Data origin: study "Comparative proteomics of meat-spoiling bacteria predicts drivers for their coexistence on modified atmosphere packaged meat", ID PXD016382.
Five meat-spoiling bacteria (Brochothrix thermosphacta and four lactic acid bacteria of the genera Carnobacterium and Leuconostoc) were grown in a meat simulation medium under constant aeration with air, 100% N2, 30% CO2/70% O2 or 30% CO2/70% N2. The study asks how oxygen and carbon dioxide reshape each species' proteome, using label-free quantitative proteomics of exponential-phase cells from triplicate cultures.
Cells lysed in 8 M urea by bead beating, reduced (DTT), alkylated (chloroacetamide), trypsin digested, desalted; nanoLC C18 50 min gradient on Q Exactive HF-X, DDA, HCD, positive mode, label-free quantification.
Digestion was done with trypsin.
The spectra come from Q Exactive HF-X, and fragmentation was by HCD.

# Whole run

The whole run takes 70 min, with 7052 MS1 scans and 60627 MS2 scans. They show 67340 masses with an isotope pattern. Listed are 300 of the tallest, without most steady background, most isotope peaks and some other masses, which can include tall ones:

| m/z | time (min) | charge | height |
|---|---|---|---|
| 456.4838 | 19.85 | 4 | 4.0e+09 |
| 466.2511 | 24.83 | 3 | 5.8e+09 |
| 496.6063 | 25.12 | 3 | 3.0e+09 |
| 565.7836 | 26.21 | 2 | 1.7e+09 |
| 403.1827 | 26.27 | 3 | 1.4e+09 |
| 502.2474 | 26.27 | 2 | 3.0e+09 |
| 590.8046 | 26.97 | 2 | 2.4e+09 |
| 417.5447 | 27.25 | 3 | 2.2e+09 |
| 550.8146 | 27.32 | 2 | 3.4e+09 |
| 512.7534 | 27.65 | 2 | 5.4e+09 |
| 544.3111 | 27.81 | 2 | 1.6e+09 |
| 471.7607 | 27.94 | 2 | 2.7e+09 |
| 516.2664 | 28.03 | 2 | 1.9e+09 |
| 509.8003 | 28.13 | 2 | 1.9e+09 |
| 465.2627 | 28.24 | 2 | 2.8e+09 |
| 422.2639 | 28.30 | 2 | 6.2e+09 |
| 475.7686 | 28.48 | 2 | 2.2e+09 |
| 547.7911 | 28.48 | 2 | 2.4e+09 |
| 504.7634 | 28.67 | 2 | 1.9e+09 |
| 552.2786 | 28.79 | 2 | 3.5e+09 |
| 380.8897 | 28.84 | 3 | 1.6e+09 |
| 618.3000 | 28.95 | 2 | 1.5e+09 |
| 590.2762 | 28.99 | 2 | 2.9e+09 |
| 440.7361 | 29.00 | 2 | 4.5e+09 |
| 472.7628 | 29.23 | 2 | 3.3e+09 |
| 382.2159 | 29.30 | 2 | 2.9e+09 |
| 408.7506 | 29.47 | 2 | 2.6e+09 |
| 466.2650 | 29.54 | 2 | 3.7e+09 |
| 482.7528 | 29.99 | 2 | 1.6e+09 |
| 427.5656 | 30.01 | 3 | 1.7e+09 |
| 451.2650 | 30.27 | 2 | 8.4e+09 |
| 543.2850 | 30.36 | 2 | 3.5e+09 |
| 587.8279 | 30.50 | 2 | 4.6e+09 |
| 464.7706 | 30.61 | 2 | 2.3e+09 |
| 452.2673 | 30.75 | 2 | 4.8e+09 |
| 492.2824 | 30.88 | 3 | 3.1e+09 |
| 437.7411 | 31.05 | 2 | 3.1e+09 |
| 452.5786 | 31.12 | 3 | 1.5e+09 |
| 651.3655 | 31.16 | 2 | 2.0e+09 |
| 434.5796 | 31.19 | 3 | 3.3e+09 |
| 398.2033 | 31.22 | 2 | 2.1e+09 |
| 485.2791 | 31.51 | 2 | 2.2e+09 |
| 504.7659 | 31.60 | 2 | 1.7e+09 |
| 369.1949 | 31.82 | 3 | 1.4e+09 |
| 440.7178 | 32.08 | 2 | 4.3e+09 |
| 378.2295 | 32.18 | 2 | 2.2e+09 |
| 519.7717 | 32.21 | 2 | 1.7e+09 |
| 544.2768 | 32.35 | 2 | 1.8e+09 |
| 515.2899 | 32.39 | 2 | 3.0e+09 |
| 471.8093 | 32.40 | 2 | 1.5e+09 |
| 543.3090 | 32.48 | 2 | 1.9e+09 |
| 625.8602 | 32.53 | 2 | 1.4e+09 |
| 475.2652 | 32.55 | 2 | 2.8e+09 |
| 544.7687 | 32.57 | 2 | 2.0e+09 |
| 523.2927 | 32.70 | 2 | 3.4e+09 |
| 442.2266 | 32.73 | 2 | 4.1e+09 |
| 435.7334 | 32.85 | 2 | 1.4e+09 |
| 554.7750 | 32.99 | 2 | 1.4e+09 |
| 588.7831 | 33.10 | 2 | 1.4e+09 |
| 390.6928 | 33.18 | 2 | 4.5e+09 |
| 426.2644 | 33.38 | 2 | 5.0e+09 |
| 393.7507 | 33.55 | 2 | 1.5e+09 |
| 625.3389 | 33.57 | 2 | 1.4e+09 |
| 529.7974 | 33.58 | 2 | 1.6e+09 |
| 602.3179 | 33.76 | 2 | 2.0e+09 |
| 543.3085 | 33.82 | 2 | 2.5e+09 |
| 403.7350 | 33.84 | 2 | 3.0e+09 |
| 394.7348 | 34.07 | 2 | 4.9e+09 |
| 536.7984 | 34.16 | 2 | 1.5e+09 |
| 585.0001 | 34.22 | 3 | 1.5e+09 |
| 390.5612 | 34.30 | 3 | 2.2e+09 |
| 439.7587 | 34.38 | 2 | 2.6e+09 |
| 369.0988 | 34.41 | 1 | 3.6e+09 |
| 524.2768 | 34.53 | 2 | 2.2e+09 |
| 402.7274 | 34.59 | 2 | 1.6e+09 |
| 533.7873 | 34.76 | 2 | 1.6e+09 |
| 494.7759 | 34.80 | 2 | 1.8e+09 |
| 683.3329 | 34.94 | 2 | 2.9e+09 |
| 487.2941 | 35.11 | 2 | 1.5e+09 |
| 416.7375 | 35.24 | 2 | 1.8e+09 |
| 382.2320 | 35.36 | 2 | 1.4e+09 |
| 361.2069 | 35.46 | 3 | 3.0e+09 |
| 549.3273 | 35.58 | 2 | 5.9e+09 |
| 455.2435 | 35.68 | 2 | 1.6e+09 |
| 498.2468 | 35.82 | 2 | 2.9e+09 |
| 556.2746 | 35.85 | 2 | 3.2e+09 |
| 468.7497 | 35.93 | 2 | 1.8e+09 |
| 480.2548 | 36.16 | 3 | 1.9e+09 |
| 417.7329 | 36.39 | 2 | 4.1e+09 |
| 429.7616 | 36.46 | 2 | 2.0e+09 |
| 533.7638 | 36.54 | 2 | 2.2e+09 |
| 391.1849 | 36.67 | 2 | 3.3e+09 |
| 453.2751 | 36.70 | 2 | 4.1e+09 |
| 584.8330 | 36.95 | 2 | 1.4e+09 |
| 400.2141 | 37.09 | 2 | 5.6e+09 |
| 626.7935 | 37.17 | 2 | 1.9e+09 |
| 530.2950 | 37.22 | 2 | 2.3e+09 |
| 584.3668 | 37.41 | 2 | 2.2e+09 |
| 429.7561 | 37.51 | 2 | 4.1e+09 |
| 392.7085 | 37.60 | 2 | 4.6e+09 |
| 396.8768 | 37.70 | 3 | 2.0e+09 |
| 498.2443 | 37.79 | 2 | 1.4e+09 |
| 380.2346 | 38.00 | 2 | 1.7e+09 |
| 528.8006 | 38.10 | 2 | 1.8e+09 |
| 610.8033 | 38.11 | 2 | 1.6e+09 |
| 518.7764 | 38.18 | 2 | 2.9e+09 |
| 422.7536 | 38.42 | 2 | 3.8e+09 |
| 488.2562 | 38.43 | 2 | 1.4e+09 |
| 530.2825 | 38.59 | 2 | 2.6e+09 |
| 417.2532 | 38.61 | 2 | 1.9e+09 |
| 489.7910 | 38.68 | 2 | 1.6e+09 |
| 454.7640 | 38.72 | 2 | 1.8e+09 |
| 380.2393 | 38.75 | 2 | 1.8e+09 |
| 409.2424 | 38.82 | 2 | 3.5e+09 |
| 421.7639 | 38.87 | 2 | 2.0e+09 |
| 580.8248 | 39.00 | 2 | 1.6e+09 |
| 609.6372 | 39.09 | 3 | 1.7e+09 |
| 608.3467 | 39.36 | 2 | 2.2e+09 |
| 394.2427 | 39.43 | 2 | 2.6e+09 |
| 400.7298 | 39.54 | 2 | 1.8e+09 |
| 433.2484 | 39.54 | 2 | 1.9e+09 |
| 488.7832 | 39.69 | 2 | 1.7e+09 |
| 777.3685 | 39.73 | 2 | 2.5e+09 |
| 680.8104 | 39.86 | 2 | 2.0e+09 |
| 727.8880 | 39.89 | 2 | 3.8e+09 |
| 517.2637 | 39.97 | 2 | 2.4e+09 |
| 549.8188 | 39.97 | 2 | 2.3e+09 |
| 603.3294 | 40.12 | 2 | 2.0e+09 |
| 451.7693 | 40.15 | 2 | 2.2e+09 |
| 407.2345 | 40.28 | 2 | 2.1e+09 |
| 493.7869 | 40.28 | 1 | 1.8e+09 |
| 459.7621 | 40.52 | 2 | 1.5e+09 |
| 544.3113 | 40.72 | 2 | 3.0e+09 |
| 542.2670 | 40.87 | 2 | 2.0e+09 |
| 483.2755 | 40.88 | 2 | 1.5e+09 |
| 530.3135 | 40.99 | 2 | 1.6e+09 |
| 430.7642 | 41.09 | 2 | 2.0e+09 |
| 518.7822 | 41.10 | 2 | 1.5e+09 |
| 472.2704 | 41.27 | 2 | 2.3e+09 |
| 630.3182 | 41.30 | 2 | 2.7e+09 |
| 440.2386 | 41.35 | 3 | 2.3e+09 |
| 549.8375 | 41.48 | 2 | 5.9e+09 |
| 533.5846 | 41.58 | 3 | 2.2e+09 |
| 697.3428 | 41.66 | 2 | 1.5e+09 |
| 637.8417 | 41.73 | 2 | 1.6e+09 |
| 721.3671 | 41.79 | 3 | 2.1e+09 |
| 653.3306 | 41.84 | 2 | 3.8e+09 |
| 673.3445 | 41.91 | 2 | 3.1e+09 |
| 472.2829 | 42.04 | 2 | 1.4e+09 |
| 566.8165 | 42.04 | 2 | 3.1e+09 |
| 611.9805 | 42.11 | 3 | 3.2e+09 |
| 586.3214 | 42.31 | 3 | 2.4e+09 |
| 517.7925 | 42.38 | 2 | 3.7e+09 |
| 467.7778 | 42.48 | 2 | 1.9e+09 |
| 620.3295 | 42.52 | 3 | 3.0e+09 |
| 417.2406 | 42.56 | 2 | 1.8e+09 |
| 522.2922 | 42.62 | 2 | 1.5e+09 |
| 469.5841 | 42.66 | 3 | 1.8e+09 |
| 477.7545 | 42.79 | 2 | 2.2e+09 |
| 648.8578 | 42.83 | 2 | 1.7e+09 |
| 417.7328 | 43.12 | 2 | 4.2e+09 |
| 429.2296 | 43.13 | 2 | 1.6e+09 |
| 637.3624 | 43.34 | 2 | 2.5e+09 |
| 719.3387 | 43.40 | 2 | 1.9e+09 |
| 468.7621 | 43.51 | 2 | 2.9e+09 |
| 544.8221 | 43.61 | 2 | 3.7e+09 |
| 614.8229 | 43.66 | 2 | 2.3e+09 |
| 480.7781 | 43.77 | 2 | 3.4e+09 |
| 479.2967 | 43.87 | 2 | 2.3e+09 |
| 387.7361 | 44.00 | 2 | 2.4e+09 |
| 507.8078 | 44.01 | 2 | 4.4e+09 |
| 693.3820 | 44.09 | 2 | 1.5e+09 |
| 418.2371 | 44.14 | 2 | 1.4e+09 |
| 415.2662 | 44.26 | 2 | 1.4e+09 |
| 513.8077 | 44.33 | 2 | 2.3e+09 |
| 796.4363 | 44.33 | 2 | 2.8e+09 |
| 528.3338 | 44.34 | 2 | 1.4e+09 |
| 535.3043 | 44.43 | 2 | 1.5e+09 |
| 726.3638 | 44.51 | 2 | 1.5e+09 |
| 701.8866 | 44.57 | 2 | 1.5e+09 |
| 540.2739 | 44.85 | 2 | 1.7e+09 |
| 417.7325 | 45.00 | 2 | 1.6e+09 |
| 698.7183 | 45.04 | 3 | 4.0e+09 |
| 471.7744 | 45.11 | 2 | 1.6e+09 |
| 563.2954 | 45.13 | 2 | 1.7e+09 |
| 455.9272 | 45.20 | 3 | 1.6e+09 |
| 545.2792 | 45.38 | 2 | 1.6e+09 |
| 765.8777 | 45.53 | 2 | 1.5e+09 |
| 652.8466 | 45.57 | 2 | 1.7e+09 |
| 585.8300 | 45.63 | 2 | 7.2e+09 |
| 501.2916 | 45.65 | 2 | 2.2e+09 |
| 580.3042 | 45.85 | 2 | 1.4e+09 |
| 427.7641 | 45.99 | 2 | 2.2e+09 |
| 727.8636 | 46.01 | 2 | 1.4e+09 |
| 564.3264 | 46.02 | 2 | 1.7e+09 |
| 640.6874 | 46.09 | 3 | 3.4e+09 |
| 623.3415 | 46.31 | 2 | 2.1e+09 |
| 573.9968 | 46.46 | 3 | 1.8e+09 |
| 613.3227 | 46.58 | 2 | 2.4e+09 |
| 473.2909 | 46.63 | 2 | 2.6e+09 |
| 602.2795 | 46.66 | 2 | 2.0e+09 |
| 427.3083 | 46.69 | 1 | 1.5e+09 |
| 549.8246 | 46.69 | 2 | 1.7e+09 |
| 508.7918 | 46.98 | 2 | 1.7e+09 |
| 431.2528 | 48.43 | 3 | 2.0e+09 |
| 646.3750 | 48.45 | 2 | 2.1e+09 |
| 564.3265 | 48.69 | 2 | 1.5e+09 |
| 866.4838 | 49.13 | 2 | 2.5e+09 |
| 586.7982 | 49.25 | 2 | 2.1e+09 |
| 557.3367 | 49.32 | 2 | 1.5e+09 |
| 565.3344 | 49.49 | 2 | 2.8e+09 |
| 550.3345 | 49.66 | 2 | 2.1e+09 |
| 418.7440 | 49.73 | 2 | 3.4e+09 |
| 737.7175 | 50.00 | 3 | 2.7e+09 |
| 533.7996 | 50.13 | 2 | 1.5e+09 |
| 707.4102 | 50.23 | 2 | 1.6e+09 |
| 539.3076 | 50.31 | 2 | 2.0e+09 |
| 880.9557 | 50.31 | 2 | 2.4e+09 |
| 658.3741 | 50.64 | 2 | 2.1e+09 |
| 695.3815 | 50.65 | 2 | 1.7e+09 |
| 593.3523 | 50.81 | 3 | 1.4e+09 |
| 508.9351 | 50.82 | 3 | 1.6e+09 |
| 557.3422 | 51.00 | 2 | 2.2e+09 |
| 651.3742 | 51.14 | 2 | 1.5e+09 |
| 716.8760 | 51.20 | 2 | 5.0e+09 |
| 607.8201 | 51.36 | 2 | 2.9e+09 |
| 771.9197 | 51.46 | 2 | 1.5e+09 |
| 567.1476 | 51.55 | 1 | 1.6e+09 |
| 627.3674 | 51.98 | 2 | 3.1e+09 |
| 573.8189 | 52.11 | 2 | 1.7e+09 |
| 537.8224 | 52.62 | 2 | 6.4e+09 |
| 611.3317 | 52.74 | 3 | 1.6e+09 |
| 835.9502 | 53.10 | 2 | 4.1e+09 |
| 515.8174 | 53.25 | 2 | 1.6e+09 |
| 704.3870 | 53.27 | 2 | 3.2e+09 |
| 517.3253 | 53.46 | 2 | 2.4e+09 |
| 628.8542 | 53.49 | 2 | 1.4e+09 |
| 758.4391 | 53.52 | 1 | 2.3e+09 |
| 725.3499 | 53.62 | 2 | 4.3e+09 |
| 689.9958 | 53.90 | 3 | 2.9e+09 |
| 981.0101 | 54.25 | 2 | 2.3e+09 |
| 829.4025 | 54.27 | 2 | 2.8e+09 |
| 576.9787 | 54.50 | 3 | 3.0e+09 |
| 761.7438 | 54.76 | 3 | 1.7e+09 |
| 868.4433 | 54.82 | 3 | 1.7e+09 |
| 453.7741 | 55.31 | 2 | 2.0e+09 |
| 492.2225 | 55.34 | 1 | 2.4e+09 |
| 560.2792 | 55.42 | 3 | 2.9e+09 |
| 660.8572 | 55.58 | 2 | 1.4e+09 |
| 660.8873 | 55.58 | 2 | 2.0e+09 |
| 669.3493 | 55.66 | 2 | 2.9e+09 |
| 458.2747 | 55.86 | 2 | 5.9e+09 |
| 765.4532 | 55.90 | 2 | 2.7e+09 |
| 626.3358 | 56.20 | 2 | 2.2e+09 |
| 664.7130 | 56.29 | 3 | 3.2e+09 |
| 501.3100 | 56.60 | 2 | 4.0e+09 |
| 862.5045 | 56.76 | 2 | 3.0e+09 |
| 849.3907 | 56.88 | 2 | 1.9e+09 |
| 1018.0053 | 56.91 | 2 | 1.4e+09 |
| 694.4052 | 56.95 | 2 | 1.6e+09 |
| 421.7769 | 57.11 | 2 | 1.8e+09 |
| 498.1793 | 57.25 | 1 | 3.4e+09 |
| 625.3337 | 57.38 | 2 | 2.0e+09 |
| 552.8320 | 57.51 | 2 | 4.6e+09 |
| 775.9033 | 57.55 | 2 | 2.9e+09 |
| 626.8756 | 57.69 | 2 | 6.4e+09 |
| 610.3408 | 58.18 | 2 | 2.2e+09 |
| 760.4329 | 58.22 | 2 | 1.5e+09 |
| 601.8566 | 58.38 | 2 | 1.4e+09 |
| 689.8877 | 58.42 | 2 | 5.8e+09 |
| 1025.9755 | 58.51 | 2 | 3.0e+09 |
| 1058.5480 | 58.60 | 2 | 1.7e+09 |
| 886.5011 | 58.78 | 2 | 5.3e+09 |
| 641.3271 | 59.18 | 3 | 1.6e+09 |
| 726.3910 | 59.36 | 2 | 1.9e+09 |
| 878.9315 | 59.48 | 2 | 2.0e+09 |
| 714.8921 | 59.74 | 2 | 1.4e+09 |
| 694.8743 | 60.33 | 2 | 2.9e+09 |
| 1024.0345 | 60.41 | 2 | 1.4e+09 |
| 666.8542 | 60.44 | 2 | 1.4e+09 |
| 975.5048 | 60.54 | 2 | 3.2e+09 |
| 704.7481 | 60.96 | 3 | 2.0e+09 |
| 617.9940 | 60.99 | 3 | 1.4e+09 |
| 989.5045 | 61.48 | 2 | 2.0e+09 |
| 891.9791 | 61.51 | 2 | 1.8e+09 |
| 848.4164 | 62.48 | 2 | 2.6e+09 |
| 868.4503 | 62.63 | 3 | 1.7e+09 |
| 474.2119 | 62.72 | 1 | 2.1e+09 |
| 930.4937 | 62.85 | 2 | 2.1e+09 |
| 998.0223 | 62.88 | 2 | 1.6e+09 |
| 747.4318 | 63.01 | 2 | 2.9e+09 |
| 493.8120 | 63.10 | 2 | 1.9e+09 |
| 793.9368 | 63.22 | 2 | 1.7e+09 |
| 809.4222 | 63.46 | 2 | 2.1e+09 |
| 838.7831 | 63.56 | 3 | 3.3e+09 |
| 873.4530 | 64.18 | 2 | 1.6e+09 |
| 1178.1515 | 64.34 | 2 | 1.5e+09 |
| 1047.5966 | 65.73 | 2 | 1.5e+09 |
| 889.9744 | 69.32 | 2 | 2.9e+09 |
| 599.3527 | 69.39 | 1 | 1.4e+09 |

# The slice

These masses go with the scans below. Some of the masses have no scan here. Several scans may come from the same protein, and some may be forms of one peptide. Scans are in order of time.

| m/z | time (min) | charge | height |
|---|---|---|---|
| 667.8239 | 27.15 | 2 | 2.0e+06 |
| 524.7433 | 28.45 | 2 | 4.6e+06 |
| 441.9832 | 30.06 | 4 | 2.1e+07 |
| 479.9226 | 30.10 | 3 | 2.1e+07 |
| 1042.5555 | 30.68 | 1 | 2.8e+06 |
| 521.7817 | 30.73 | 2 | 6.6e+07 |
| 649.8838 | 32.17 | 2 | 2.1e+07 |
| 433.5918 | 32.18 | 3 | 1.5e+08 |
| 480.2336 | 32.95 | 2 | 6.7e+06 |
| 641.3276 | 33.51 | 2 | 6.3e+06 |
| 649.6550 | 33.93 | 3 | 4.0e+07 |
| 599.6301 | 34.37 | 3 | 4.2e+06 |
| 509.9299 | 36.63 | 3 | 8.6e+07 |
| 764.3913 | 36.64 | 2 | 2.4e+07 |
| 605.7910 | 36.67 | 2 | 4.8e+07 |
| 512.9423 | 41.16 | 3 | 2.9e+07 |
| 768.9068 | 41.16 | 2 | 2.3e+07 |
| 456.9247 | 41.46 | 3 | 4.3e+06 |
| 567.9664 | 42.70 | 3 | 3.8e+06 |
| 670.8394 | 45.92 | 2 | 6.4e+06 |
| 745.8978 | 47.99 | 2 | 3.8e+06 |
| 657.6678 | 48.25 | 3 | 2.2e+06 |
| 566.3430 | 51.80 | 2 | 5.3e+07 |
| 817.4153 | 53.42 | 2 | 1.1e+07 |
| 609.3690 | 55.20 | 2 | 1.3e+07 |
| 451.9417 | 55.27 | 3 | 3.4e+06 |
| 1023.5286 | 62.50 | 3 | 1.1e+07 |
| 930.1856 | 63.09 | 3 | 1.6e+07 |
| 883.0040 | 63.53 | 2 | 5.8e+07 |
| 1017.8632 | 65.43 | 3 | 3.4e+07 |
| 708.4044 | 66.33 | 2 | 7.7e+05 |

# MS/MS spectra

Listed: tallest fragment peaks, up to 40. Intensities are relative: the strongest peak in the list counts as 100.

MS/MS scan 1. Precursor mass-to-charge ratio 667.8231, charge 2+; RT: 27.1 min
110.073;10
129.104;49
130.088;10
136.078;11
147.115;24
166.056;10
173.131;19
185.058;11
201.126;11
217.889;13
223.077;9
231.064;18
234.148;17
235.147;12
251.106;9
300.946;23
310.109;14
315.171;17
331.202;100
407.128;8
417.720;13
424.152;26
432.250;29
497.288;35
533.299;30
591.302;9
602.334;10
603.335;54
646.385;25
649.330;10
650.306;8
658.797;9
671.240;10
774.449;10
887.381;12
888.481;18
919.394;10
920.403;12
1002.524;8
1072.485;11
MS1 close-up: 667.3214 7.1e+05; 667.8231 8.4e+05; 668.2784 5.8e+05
Peak assignments:
- y3, 331.20
- y1-H2O, 129.10
- y5, 533.30
- y4, 432.25
- y6, 646.39
- y1, 147.12
- y8, 888.48
- b2, 231.06
- y2, 234.15
- y7, 774.45
- y1-NH3, 130.09
- b6-NH3, 671.24
- y9, 1002.52
Leading candidate: DDTNNQITTPSK picked at isotope +1
How sure: confident, 99%

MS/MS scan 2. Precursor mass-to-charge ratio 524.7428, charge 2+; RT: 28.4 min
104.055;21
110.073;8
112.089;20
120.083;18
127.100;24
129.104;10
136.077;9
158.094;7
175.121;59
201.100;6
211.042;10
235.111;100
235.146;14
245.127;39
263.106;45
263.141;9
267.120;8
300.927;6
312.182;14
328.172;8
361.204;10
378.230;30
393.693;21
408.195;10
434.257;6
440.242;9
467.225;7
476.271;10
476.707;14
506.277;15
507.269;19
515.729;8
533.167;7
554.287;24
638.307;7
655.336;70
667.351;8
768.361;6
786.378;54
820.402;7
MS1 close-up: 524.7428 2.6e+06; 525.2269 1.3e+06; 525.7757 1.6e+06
Peak assignments:
- a2, 235.11
- y5, 655.34
- y1, 175.12
- y6, 786.38
- b2, 263.11
- y4, 554.29
- y6²⁺, 393.69
- Imm-M, 104.06
- Imm-R-NH3, 112.09
- Imm-F, 120.08
- y2, 312.18
- y3, 440.24
- y5²⁺, 328.17
- Imm-H, 110.07
- y1-NH3, 158.09
- y7²⁺, 467.23
- y5-NH3, 638.31
- y6-H2O, 768.36
Leading candidate: DFMTNQHR
How sure: confident, 99%

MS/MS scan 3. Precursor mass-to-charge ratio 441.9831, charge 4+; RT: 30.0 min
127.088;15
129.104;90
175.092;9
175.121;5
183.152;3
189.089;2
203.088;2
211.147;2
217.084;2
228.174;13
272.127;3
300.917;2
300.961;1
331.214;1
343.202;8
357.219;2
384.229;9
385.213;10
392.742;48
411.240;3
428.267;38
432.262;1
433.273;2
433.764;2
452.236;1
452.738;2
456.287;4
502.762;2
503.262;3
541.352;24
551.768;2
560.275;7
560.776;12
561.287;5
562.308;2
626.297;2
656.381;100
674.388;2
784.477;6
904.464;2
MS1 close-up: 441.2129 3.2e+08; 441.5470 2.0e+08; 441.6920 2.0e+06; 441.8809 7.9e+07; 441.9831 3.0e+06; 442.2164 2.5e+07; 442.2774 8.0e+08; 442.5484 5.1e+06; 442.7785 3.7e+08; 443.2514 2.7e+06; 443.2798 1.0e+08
Peak assignments: nothing assigned
Leading candidate: unassigned

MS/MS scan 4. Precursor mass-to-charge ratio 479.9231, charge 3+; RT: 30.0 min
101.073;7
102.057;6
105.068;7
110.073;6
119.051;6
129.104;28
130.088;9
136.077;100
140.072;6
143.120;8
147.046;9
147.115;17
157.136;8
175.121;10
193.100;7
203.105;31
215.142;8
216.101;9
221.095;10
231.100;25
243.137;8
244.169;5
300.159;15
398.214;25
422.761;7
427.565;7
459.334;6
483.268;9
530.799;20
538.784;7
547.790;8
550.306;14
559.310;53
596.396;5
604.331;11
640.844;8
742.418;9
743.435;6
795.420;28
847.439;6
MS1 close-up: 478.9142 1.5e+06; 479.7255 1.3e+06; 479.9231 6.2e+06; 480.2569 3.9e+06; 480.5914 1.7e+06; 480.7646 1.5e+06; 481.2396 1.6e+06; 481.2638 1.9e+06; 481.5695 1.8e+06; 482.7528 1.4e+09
Peak assignments:
- a2, 203.11
- y6, 795.42
- y6²⁺, 398.21
- b2, 231.10
- internal LEG, 300.16
- y10²⁺, 604.33
- y1, 175.12
- y8²⁺, 483.27
- y9²⁺, 547.79
- y9-H2O²⁺, 538.78
- Imm-E, 102.06
- Imm-H, 110.07
Leading candidate: TELEGLPEHEKR
How sure: probable, 90%

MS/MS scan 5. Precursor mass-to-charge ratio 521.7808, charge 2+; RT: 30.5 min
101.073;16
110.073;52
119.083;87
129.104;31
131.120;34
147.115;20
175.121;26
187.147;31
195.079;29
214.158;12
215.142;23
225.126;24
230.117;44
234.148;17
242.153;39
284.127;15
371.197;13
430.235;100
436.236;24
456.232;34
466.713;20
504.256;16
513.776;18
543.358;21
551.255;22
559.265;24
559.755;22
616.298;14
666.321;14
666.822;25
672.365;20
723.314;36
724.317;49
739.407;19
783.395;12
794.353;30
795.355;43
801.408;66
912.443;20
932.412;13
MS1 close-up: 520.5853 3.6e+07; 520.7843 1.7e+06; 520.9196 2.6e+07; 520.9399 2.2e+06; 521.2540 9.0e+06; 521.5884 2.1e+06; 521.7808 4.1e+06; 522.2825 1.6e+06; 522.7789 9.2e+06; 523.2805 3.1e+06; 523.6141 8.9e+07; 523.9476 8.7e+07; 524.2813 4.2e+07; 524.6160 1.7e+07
Peak assignments:
- y4, 430.24
- y7, 801.41
- b2, 242.15
- y8-H2O²⁺, 456.23
- y1-H2O, 129.10
- b2-NH3, 225.13
- y8-NH3, 912.44
- y6, 672.37
- y1, 147.12
- Imm-Q, 101.07
- internal PAD, 284.13
- b3, 371.20
- y7-H2O, 783.40
- a2, 214.16
Leading candidate: IQEIEPADK
How sure: confident, 99%

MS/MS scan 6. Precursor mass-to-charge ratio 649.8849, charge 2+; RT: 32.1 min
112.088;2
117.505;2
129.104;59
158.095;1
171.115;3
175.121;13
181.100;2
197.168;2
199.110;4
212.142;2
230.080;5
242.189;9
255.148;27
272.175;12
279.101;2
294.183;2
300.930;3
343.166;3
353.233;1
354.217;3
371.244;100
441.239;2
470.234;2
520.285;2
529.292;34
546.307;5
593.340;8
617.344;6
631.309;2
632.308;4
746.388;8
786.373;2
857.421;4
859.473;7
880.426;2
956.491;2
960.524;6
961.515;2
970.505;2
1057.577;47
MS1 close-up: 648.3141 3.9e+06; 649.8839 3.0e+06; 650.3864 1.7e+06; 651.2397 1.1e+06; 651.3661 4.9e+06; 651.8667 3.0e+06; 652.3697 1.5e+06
Peak assignments:
- y10, 1057.58
- y10²⁺, 529.29
- y1, 175.12
- b2, 242.19
- y7, 746.39
- y11²⁺, 593.34
- y8, 859.47
- y6, 617.34
- y9, 960.52
- y5, 546.31
- y10-H2O²⁺, 520.29
- internal PTLE, 441.24
- Imm-R-NH3, 112.09
- y1-NH3, 158.10
Leading candidate: IKPTLEAGQSVR
How sure: confident, 99%

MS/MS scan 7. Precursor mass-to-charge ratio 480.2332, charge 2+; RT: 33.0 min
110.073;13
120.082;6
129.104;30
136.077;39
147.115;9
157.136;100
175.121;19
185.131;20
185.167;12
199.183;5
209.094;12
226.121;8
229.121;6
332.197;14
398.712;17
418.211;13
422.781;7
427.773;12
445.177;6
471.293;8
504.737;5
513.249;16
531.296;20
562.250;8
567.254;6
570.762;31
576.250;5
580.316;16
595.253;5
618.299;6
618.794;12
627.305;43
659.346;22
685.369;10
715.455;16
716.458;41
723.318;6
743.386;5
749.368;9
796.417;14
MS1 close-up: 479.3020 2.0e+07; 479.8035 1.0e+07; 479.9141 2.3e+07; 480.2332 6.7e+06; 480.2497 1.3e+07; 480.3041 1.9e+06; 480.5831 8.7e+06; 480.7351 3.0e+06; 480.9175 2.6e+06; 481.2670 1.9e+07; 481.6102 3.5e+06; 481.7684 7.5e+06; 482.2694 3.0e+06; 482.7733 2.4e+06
Peak assignments:
- Imm-Y, 136.08
- y5, 580.32
- y3, 332.20
- y1, 147.12
- Imm-F, 120.08
- y6, 743.39
Leading candidate: ESYTFGQK
How sure: likely, 70%

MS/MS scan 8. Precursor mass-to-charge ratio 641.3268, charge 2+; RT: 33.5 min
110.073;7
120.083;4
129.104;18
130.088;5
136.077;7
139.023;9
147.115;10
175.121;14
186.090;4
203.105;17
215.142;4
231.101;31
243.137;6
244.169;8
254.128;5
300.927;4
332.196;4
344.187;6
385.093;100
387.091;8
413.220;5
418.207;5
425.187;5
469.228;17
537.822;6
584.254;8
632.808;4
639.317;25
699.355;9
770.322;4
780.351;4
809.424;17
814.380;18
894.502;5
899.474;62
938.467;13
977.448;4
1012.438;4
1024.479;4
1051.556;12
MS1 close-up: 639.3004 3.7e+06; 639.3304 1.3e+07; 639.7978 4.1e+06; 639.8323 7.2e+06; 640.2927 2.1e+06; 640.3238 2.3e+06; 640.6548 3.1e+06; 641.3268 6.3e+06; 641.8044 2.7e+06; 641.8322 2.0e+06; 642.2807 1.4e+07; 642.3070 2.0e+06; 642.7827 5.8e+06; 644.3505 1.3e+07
Peak assignments:
- b2, 231.10
- y5, 639.32
- y1-H2O, 129.10
- y7, 809.42
- a2, 203.11
- y8, 938.47
- y9, 1051.56
- y1, 147.12
- Imm-H, 110.07
- b3, 344.19
- y1-NH3, 130.09
- y3, 413.22
Leading candidate: TELEGLPEHEK
How sure: confident, 99%

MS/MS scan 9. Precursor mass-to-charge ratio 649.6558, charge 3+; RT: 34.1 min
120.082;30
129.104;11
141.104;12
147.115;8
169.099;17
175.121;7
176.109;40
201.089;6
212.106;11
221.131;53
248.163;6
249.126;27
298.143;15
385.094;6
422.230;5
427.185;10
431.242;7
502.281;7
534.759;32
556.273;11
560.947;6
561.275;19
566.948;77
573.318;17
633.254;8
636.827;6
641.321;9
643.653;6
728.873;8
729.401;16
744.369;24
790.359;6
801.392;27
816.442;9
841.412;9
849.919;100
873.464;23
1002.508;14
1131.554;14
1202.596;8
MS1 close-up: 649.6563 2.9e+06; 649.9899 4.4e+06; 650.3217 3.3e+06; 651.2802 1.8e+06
Peak assignments: nothing assigned
Leading candidate: no peptide assigned

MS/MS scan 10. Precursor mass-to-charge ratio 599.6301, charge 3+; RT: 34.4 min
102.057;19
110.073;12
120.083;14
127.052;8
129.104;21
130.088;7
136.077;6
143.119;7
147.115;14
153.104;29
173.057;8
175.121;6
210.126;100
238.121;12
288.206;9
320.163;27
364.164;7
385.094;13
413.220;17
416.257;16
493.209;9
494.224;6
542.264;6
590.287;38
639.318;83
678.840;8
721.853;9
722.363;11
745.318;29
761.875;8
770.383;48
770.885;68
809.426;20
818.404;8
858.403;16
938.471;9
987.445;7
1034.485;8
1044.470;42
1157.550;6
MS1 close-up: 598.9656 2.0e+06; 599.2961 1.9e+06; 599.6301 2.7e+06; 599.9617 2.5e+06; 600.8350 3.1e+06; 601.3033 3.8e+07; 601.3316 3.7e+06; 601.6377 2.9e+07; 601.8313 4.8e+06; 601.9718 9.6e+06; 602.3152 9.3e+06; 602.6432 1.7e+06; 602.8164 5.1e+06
Peak assignments:
- y5, 639.32
- b9, 1044.47
- b6, 745.32
- y5²⁺, 320.16
- y1-H2O, 129.10
- y7, 809.43
- Imm-E, 102.06
- y3, 413.22
- b7, 858.40
- y1, 147.12
- Imm-H, 110.07
- internal PEHE, 493.21
- y8, 938.47
- y1-NH3, 130.09
- b6-H2O²⁺, 364.16
- b8, 987.45
- b10, 1157.55
- y4, 542.26
- b8²⁺, 494.22
Leading candidate: DNERTELEGLPEHEK picked at isotope +1
How sure: confident, 99%

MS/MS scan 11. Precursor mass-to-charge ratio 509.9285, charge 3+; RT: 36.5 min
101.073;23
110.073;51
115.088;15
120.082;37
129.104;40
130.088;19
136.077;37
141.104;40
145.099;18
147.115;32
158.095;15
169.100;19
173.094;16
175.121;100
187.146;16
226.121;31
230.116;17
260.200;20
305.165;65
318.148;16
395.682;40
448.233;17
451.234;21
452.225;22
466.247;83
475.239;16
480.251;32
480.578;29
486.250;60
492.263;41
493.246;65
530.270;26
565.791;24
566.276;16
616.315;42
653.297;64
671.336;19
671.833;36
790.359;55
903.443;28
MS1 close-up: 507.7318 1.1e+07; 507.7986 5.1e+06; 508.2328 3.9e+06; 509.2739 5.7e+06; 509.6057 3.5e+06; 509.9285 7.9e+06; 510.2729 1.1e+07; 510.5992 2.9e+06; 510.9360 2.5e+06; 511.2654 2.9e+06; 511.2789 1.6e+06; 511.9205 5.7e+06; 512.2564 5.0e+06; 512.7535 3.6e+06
Peak assignments:
- y1, 175.12
- y8-NH3²⁺, 493.25
- y5, 653.30
- y13³⁺, 486.25
- y6, 790.36
- Imm-H, 110.07
- y11²⁺, 616.32
- y6²⁺, 395.68
- a2, 141.10
- Imm-F, 120.08
- y12-NH3²⁺, 671.83
- y3²⁺, 226.12
- y7, 903.44
- y9²⁺, 530.27
- y10²⁺, 565.79
- Imm-Q, 101.07
- y7²⁺, 452.23
- y3, 451.23
- y12-H2O²⁺, 671.34
- b2, 169.10
- internal TA-CO, 145.10
- internal QT, 230.12
- y5-H2O²⁺, 318.15
- internal TA, 173.09
- y1-NH3, 158.10
Leading candidate: APQTAGVIHSDFER
How sure: confident, 99%

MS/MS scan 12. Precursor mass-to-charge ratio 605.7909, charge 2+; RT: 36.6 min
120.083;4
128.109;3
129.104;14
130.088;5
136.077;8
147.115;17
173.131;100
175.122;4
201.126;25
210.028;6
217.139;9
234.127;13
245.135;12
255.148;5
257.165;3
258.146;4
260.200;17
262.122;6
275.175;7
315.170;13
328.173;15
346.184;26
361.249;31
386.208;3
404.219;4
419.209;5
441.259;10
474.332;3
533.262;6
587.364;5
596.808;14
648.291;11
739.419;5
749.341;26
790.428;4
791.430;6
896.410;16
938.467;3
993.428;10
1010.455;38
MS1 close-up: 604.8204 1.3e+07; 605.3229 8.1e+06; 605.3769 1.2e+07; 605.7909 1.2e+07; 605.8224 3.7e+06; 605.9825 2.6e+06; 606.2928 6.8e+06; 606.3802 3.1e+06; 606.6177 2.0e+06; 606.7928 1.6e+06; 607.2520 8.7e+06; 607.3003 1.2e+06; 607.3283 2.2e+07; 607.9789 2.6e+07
Peak assignments:
- a2, 173.13
- y8, 1010.46
- y6, 749.34
- b2, 201.13
- y1, 147.12
- y7, 896.41
- y1-H2O, 129.10
- internal NF-CO, 234.13
- b3, 315.17
- y5, 648.29
- y8-NH3, 993.43
- y2, 275.18
- internal NF, 262.12
- y4, 533.26
- y1-NH3, 130.09
- y2-NH3, 258.15
- Imm-F, 120.08
- y3, 404.22
- y3-H2O, 386.21
- y2-H2O, 257.17
Leading candidate: SINFTDEEQK
How sure: confident, 99%

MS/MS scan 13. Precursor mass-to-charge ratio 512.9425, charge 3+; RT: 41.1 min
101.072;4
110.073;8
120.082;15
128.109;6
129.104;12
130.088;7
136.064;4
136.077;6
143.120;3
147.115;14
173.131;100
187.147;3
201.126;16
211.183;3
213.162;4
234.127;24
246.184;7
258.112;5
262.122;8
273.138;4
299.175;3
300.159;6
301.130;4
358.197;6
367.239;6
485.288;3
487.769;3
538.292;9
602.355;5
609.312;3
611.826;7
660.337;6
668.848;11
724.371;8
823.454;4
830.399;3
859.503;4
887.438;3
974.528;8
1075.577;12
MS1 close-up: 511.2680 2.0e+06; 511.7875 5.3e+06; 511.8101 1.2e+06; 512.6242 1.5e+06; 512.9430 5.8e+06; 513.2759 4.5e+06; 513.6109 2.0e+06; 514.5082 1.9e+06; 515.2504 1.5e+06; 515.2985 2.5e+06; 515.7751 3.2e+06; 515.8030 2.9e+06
Compared with scan 12, the neutral mass is about 326.24 Da heavier. Recurring here: scan 12's b2 and y1. Shifted by that mass: that scan's y4 to 859.50 (y7 here), y5 to 974.53 (y8 here), y6 to 1075.58 (y9 here).
Peak assignments:
- y3²⁺, 173.13
- internal NF-CO, 234.13
- b2, 201.13
- Imm-F, 120.08
- y1, 147.12
- y9, 1075.58
- y1-H2O, 129.10
- y11²⁺, 668.85
- y9²⁺, 538.29
- internal NF, 262.12
- y8, 974.53
- y1-NH3, 130.09
- y10²⁺, 611.83
- y2, 246.18
- y11-NH3²⁺, 660.34
- internal EQ, 258.11
- y7, 859.50
- Imm-Q, 101.07
- y8²⁺, 487.77
Leading candidate: SINFTDEEQKVVK
How sure: confident, 99%

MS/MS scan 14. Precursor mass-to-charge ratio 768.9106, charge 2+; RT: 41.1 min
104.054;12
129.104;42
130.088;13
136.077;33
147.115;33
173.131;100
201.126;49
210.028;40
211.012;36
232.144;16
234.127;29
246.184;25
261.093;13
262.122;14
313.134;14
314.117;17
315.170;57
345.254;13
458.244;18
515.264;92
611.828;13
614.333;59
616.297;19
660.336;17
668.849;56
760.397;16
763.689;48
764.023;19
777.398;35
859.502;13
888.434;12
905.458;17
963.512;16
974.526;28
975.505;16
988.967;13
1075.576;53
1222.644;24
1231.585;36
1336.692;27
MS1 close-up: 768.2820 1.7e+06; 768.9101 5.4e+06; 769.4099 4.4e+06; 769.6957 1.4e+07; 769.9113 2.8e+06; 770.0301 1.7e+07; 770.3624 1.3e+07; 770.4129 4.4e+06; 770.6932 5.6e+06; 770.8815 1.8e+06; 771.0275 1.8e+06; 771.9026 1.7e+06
Same neutral mass as scan 13, at another charge and at about the same time. Shared peaks include scan 13's b2, y1, y2, y7, y8, y9, y10²⁺ and y11²⁺.
Peak assignments:
- a2, 173.13
- b3, 315.17
- y11²⁺, 668.85
- y9, 1075.58
- b2, 201.13
- y1-H2O, 129.10
- y1, 147.12
- internal NF-CO, 234.13
- y8, 974.53
- y11, 1336.69
- y2, 246.18
- y10, 1222.64
- y11-NH3²⁺, 660.34
- prec-NH3²⁺, 760.40
- internal NF, 262.12
- y7, 859.50
- y10²⁺, 611.83
- y3, 345.25
- y1-NH3, 130.09
Leading candidate: SINFTDEEQKVVK
How sure: confident, 99%

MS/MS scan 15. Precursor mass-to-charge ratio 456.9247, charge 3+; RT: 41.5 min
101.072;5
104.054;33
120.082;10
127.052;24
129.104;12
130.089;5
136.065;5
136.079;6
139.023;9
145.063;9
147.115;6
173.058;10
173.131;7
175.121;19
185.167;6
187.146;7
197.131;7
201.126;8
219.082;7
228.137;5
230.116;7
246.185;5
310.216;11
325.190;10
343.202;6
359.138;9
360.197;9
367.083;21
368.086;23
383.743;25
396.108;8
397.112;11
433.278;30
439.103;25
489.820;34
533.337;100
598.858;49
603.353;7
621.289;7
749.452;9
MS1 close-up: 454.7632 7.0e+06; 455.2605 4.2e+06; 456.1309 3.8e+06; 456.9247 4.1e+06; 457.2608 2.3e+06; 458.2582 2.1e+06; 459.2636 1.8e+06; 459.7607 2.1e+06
Peak assignments: nothing assigned
Leading candidate: none found

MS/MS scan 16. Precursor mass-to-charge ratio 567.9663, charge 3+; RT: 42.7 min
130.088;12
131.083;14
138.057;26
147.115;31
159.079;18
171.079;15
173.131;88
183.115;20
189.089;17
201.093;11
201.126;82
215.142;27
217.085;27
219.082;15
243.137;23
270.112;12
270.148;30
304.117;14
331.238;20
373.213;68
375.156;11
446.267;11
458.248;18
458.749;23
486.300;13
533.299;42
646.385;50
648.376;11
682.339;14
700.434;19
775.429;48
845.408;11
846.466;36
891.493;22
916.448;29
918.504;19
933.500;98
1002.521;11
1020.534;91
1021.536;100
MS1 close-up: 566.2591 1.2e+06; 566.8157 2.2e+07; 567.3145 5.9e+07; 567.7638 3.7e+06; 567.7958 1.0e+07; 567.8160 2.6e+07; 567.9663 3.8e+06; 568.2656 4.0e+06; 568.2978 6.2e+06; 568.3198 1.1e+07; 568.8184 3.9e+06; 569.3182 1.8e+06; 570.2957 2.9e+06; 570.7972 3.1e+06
Peak assignments: nothing assigned
Leading candidate: unknown

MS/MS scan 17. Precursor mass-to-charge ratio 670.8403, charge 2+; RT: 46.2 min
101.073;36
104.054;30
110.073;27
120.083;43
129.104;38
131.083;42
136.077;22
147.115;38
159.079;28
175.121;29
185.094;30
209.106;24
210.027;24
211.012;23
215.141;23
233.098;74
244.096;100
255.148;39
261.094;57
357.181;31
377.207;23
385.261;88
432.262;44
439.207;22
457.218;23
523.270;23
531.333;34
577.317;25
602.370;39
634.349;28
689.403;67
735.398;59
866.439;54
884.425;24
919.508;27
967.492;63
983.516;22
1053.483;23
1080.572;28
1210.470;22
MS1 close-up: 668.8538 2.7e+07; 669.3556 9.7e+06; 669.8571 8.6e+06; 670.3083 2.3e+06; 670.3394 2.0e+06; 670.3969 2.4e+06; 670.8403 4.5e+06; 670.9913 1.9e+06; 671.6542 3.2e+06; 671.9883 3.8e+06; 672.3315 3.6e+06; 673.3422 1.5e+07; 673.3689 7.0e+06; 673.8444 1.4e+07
Peak assignments:
- a2, 233.10
- y9, 967.49
- y7, 735.40
- b2, 261.09
- y8, 866.44
- y1, 147.12
- y1-H2O, 129.10
- Imm-M, 104.05
- y6, 634.35
- y10, 1080.57
- b4-H2O, 457.22
- y3, 377.21
Leading candidate: EMLTMTSGLTEK
How sure: probable, 90%

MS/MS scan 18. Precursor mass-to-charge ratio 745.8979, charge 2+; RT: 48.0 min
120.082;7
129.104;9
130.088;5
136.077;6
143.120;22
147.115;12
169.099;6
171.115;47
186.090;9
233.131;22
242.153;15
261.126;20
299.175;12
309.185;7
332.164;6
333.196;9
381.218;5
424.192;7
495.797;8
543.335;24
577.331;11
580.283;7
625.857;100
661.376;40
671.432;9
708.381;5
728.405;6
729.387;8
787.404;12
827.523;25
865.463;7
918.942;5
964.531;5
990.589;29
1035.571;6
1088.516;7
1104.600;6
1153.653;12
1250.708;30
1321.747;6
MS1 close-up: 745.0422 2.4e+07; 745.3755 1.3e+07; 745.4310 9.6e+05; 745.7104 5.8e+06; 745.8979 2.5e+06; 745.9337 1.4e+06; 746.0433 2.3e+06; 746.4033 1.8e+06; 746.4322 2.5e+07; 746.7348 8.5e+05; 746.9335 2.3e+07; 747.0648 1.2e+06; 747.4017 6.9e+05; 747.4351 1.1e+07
Peak assignments:
- y7, 865.46
- Imm-F, 120.08
- y9, 1035.57
- y8, 964.53
Leading candidate: NNNLAVSFNTQLR
How sure: unlikely, 35%
Other candidates: ANLAVLGNAGDQYGK (unlikely, 25%)

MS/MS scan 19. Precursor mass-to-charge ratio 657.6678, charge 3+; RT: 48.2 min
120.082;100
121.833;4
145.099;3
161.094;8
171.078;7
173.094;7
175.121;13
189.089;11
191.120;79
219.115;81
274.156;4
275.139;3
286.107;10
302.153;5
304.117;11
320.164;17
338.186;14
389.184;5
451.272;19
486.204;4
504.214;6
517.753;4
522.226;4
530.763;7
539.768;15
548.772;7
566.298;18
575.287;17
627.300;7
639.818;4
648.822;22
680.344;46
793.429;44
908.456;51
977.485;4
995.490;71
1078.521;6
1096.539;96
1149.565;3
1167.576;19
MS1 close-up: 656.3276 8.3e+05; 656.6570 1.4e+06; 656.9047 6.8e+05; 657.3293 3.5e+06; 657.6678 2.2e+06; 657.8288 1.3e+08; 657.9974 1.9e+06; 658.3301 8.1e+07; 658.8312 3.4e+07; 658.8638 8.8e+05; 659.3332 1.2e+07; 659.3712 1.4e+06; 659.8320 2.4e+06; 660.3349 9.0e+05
Peak assignments: nothing assigned
Leading candidate: not identified

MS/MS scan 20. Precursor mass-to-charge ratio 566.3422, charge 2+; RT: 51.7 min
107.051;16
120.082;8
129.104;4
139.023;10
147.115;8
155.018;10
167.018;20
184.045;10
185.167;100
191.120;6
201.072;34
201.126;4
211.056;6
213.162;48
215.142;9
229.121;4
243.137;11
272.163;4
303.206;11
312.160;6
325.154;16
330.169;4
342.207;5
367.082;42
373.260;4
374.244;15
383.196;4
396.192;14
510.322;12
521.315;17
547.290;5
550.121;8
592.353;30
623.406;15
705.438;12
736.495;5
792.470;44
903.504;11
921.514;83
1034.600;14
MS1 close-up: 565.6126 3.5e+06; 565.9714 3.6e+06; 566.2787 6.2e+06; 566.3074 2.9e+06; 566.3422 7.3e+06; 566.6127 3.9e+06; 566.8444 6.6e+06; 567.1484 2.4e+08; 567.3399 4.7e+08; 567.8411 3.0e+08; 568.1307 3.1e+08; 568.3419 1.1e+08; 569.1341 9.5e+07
Peak assignments:
- b3, 325.15
- y5, 623.41
- b4, 396.19
- y4, 510.32
- y6, 736.50
- y3, 373.26
Leading candidate: [Gln->pyro-Glu]-QVNAIIHVVR
How sure: probable, 90%
Probably co-isolated: VLESLAFAGVK, 2+, precursor 567.34. Ions: y1 147.12, b2 213.16, y3 303.21, b3 342.21, y4 374.24, y5 521.32, y6 592.35, y7 705.44, y8 792.47, y9 921.51, y10 1034.60

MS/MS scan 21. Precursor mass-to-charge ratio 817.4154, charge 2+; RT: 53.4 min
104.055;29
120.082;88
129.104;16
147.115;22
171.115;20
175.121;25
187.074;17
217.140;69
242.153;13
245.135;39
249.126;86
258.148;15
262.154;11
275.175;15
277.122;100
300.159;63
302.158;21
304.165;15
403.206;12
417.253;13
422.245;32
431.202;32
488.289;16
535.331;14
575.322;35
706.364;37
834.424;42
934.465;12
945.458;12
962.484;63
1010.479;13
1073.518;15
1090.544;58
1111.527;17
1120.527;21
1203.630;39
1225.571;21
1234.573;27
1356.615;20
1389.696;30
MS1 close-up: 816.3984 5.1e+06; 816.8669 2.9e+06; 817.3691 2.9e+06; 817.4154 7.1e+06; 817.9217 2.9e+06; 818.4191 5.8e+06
Peak assignments:
- a2, 217.14
- y8, 962.48
- internal LGE, 300.16
- y9, 1090.54
- y7, 834.42
- y10, 1203.63
- b2, 245.14
- y6, 706.36
- y5, 575.32
- b4, 431.20
- y12, 1389.70
- Imm-M, 104.06
- y1, 175.12
- b3, 302.16
- internal LG, 171.12
- internal GE, 187.07
- y4, 488.29
- y9-NH3, 1073.52
- y2, 304.17
- y3, 417.25
- internal LQ, 242.15
- y8-NH3, 945.46
- a4, 403.21
Leading candidate: MLGELQQQMSALER
How sure: confident, 99%

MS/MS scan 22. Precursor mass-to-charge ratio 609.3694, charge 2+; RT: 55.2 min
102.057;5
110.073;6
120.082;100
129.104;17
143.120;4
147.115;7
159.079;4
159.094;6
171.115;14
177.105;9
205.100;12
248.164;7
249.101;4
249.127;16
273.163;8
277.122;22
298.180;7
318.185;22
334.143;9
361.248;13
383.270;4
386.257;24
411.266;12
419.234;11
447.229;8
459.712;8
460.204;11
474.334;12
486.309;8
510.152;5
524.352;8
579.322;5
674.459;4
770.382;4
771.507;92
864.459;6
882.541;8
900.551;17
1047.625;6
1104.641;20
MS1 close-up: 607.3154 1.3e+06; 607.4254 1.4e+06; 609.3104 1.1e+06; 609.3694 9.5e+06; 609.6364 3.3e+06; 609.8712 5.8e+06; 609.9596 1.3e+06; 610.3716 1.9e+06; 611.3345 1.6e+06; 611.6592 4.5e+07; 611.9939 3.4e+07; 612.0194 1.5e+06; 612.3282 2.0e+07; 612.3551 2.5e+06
Peak assignments:
- Imm-F, 120.08
- y7, 771.51
- y7²⁺, 386.26
- internal FE, 277.12
- b3, 318.19
- y10, 1104.64
- y8, 900.55
- y1-H2O, 129.10
- internal FE-CO, 249.13
- b2, 171.12
- y3, 361.25
- internal PTVI, 411.27
- internal GF, 205.10
- y4, 474.33
- a4, 419.23
- internal GF-CO, 177.11
- internal GFE, 334.14
- b4, 447.23
- y8-H2O, 882.54
- internal PTVIL, 524.35
- y2, 248.16
- y1, 147.12
- internal PTV, 298.18
- y9, 1047.63
- Imm-E, 102.06
- a2, 143.12
- y6, 674.46
Leading candidate: LGFEPTVILTK
How sure: confident, 99%

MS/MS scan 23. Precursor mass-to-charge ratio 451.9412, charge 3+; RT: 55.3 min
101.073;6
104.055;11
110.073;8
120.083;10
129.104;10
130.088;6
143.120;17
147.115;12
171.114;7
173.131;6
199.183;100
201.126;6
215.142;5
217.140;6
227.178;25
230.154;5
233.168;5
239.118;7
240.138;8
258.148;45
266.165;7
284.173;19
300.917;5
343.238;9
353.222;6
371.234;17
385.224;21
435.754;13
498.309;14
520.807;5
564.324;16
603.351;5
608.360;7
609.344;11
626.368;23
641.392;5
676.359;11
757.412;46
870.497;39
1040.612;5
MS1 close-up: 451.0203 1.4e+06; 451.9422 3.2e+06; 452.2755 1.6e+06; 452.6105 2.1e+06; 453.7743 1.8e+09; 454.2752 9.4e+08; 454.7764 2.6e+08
Peak assignments:
- a2, 199.18
- y6, 757.41
- internal LSG, 258.15
- y7, 870.50
- b2, 227.18
- y5, 626.37
- y3, 385.22
- y2, 284.17
- internal GI-CO, 143.12
- b4, 371.23
- y10²⁺, 564.32
- y4, 498.31
- y7²⁺, 435.75
- y1, 147.12
- Imm-M, 104.06
- y5-NH3, 609.34
- y1-H2O, 129.10
- a4, 343.24
- Imm-H, 110.07
- internal LSG-H2O, 240.14
- y2-H2O, 266.17
- internal TH, 239.12
- y5-H2O, 608.36
- internal GI, 171.11
- Imm-Q, 101.07
- b4-H2O, 353.22
- internal LS-CO, 173.13
- y1-NH3, 130.09
- internal LS, 201.13
- y9²⁺, 520.81
- y9, 1040.61
- internal IT, 215.14
Leading candidate: LLSGILMQITHK
How sure: confident, 99%

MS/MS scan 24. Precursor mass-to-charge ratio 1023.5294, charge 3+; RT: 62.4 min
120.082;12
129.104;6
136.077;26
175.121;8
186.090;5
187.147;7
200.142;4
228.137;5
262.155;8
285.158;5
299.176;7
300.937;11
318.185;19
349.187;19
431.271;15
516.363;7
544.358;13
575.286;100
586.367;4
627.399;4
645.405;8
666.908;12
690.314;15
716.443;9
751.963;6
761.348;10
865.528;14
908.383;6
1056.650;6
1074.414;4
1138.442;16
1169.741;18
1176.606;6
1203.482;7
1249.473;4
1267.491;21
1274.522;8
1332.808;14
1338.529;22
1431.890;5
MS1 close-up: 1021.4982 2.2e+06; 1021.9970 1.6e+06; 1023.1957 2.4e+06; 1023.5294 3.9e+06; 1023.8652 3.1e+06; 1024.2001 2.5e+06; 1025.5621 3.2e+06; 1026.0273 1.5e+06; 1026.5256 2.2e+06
Peak assignments:
- y5, 575.29
- Imm-Y, 136.08
- y12, 1338.53
- y11, 1267.49
- b3, 318.19
- y3, 349.19
- b11, 1169.74
- y10, 1138.44
- b4, 431.27
- y6, 690.31
- b16²⁺, 865.53
- b12, 1332.81
- b5, 544.36
- b12²⁺, 666.91
- Imm-F, 120.08
- y7, 761.35
- b13²⁺, 716.44
- y12-CH4SO, 1274.52
- y2, 262.16
- y1, 175.12
- b6, 645.41
- a5, 516.36
- internal ANL, 299.18
- y8, 908.38
- b10, 1056.65
- b14²⁺, 751.96
- b13, 1431.89
- internal VAN, 285.16
- internal NL, 228.14
- internal AN, 186.09
- y11-H2O, 1249.47
- b6-H2O, 627.40
- internal NL-CO, 200.14
Leading candidate: GLFLLTSKPVLYVANLAEDDM[Oxidation]ADPESSR picked at isotope +1
How sure: confident, 99%

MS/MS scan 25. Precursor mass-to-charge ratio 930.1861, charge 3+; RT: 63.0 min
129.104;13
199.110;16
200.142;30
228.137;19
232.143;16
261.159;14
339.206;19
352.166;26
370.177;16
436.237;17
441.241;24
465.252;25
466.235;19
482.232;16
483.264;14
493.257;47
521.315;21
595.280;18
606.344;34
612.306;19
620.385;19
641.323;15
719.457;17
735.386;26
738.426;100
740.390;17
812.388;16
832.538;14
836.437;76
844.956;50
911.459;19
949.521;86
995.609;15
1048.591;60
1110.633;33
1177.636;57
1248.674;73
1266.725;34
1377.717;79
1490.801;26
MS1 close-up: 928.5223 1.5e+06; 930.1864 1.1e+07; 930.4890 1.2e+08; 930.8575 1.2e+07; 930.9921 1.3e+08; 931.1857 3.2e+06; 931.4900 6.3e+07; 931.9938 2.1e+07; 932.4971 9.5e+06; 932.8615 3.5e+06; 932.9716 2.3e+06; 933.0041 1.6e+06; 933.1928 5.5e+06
Peak assignments: nothing assigned
Leading candidate: IQEIEPADKIIPTTFEFTDIAGIVK
How sure: possible, 45%

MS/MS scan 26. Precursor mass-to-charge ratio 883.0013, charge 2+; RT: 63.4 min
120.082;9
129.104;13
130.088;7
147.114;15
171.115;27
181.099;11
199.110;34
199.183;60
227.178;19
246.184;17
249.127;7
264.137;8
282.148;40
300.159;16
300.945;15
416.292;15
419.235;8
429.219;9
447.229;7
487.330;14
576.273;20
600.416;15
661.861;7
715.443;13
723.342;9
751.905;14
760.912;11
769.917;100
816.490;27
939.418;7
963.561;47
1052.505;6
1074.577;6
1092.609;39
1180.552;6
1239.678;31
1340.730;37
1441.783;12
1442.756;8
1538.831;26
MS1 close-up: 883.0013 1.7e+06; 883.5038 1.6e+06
Peak assignments:
- y14²⁺, 769.92
- a2, 199.18
- y9, 963.56
- internal PTT-H2O, 282.15
- y10, 1092.61
- y12, 1340.73
- internal PT, 199.11
- y11, 1239.68
- internal GI, 171.12
- y8, 816.49
- y14, 1538.83
- internal PTTFE, 576.27
- b2, 227.18
- y2, 246.18
- internal PTT, 300.16
- y1, 147.11
- y6, 600.42
- y4, 416.29
- y5, 487.33
- y7, 715.44
- y1-H2O, 129.10
- y13, 1441.78
- internal PT-H2O, 181.10
- y14-H2O²⁺, 760.91
- internal PTTFEF, 723.34
- Imm-F, 120.08
- internal PTTF, 447.23
- y12-H2O²⁺, 661.86
- y1-NH3, 130.09
- internal TF, 249.13
Leading candidate: IIPTTFEFTDIAGIVK
How sure: confident, 99%

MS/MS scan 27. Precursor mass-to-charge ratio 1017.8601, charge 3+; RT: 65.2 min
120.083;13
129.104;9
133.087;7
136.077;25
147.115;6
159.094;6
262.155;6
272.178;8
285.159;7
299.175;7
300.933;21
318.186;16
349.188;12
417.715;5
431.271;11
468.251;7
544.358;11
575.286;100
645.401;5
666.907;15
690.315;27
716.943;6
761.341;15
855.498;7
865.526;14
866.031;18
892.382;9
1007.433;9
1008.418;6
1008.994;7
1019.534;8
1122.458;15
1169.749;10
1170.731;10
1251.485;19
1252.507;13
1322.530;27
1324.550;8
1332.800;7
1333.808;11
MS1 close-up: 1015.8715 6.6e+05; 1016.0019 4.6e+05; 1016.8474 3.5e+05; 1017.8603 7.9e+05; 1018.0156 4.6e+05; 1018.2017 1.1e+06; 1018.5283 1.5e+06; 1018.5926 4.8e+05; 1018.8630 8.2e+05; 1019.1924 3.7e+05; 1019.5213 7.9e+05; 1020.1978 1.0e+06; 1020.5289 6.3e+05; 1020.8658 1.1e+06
Peak assignments:
- y5, 575.29
- y12, 1322.53
- y6, 690.32
- Imm-Y, 136.08
- y11, 1251.49
- b16²⁺ 13C, 866.03
- b3, 318.19
- y7, 761.34
- y10, 1122.46
- b12²⁺, 666.91
- b16²⁺, 865.53
- Imm-F, 120.08
- y3, 349.19
- b5, 544.36
- b12 13C, 1333.81
- b4, 431.27
- b11, 1169.75
- y9, 1007.43
- y8, 892.38
- internal VAN, 285.16
- b12, 1332.80
- internal ANL, 299.18
- y2, 262.16
- b6, 645.40
Leading candidate: GLFLLTSKPVLYVANLAEDDMADPESSR
How sure: confident, 99%

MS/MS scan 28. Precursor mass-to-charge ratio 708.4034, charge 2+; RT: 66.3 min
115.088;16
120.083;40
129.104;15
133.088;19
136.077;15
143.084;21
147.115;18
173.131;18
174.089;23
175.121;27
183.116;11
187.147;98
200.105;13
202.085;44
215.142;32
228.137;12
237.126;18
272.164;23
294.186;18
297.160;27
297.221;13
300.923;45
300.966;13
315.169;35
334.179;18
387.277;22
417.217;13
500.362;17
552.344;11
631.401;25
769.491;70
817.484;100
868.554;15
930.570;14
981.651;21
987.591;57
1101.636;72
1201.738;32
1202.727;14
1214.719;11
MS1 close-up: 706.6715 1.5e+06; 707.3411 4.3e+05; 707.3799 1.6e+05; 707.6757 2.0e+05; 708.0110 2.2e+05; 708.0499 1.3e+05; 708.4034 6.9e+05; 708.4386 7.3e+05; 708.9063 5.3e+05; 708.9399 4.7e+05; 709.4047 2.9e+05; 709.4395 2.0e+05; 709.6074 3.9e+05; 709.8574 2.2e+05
Peak assignments:
- y6, 817.48
- y9, 1101.64
- y8, 987.59
- b2, 202.09
- b3, 315.17
- b3-H2O, 297.16
- y1, 175.12
- y5, 631.40
- a2, 174.09
- y3, 387.28
- y4, 500.36
- y7, 930.57
- internal LN, 228.14
- y10, 1214.72
Leading candidate: NSLNGIWMILVR
How sure: confident, 99%

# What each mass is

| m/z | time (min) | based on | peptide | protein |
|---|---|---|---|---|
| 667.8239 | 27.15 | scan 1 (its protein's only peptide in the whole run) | DDTNNQITTPSK picked at isotope +1 | Sulfate exporter family transporter (A0ABS7V0Y6) (rests on one peptide) |
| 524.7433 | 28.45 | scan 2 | DFMTNQHR | Serine hydrolase (A0AB35FY65) |
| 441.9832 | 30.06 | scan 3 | not assigned | - |
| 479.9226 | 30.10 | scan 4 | TELEGLPEHEKR | Diacylglycerol kinase family protein (A0AB35G0W2) |
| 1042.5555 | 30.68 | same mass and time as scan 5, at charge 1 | IQEIEPADK | ychF |
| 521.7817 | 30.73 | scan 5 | IQEIEPADK | ychF |
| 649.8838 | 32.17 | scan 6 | IKPTLEAGQSVR | ychF |
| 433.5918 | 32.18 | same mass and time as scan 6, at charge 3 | IKPTLEAGQSVR | ychF |
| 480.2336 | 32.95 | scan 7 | ESYTFGQK (uncertain) | DUF1003 domain-containing protein (A0ABS7V1C2), if the peptide is right |
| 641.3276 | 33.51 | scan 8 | TELEGLPEHEK | Diacylglycerol kinase family protein (A0AB35G0W2) |
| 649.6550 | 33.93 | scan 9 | not assigned | - |
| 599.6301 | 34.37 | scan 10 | DNERTELEGLPEHEK picked at isotope +1 | Diacylglycerol kinase family protein (A0AB35G0W2) |
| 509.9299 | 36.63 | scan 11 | APQTAGVIHSDFER | ychF |
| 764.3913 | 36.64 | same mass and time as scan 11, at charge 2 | APQTAGVIHSDFER | ychF |
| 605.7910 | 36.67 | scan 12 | SINFTDEEQK | ychF |
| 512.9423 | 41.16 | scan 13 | SINFTDEEQKVVK | ychF |
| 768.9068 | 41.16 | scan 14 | SINFTDEEQKVVK | ychF |
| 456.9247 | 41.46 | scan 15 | not assigned | - |
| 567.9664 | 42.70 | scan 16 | not assigned | - |
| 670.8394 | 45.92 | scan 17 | EMLTMTSGLTEK | Serine hydrolase (A0AB35FY65) |
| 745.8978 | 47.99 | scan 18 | NNNLAVSFNTQLR (only a guess) | Serine hydrolase (A0AB35FY65), if the peptide is right |
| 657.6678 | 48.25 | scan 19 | not assigned | - |
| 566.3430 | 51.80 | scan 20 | [Gln->pyro-Glu]-QVNAIIHVVR | ychF |
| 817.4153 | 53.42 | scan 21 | MLGELQQQMSALER | DUF1003 domain-containing protein (A0ABS7V1C2) |
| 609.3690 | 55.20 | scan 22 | LGFEPTVILTK | a variant or close relative of Serine hydrolase (A0AB35FY65) |
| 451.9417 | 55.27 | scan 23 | LLSGILMQITHK | Serine hydrolase (A0AB35FY65) |
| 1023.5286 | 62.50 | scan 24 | GLFLLTSKPVLYVANLAEDDM[Oxidation]ADPESSR picked at isotope +1 | ychF |
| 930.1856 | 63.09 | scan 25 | IQEIEPADKIIPTTFEFTDIAGIVK (only a guess) | ychF, if the peptide is right |
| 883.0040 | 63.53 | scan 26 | IIPTTFEFTDIAGIVK | ychF |
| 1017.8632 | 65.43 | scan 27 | GLFLLTSKPVLYVANLAEDDMADPESSR | ychF |
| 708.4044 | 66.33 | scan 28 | NSLNGIWMILVR | Diacylglycerol kinase family protein (A0AB35G0W2) |

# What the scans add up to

- Scans 2, 17, 22 and 23: 4 peptides of Serine hydrolase (KII88_01825, A0AB35FY65) or of its close relatives. Scan 18 may belong here too.
- Scans 4, 8, 10 and 28: 4 peptides of Diacylglycerol kinase family protein (KII88_07830, A0AB35G0W2). These scans cover residues 5-20 and 34-45 of its 157 residues.
- Scans 5, 6, 11, 12, 13, 14, 20, 24, 26 and 27: 8 peptides of Ribosome-binding ATPase YchF (ychF, A0AB35FXW4). These scans cover residues 54-78, 96-105, 168-220 and 304-317 of its 366 residues. Scan 25 may belong here too.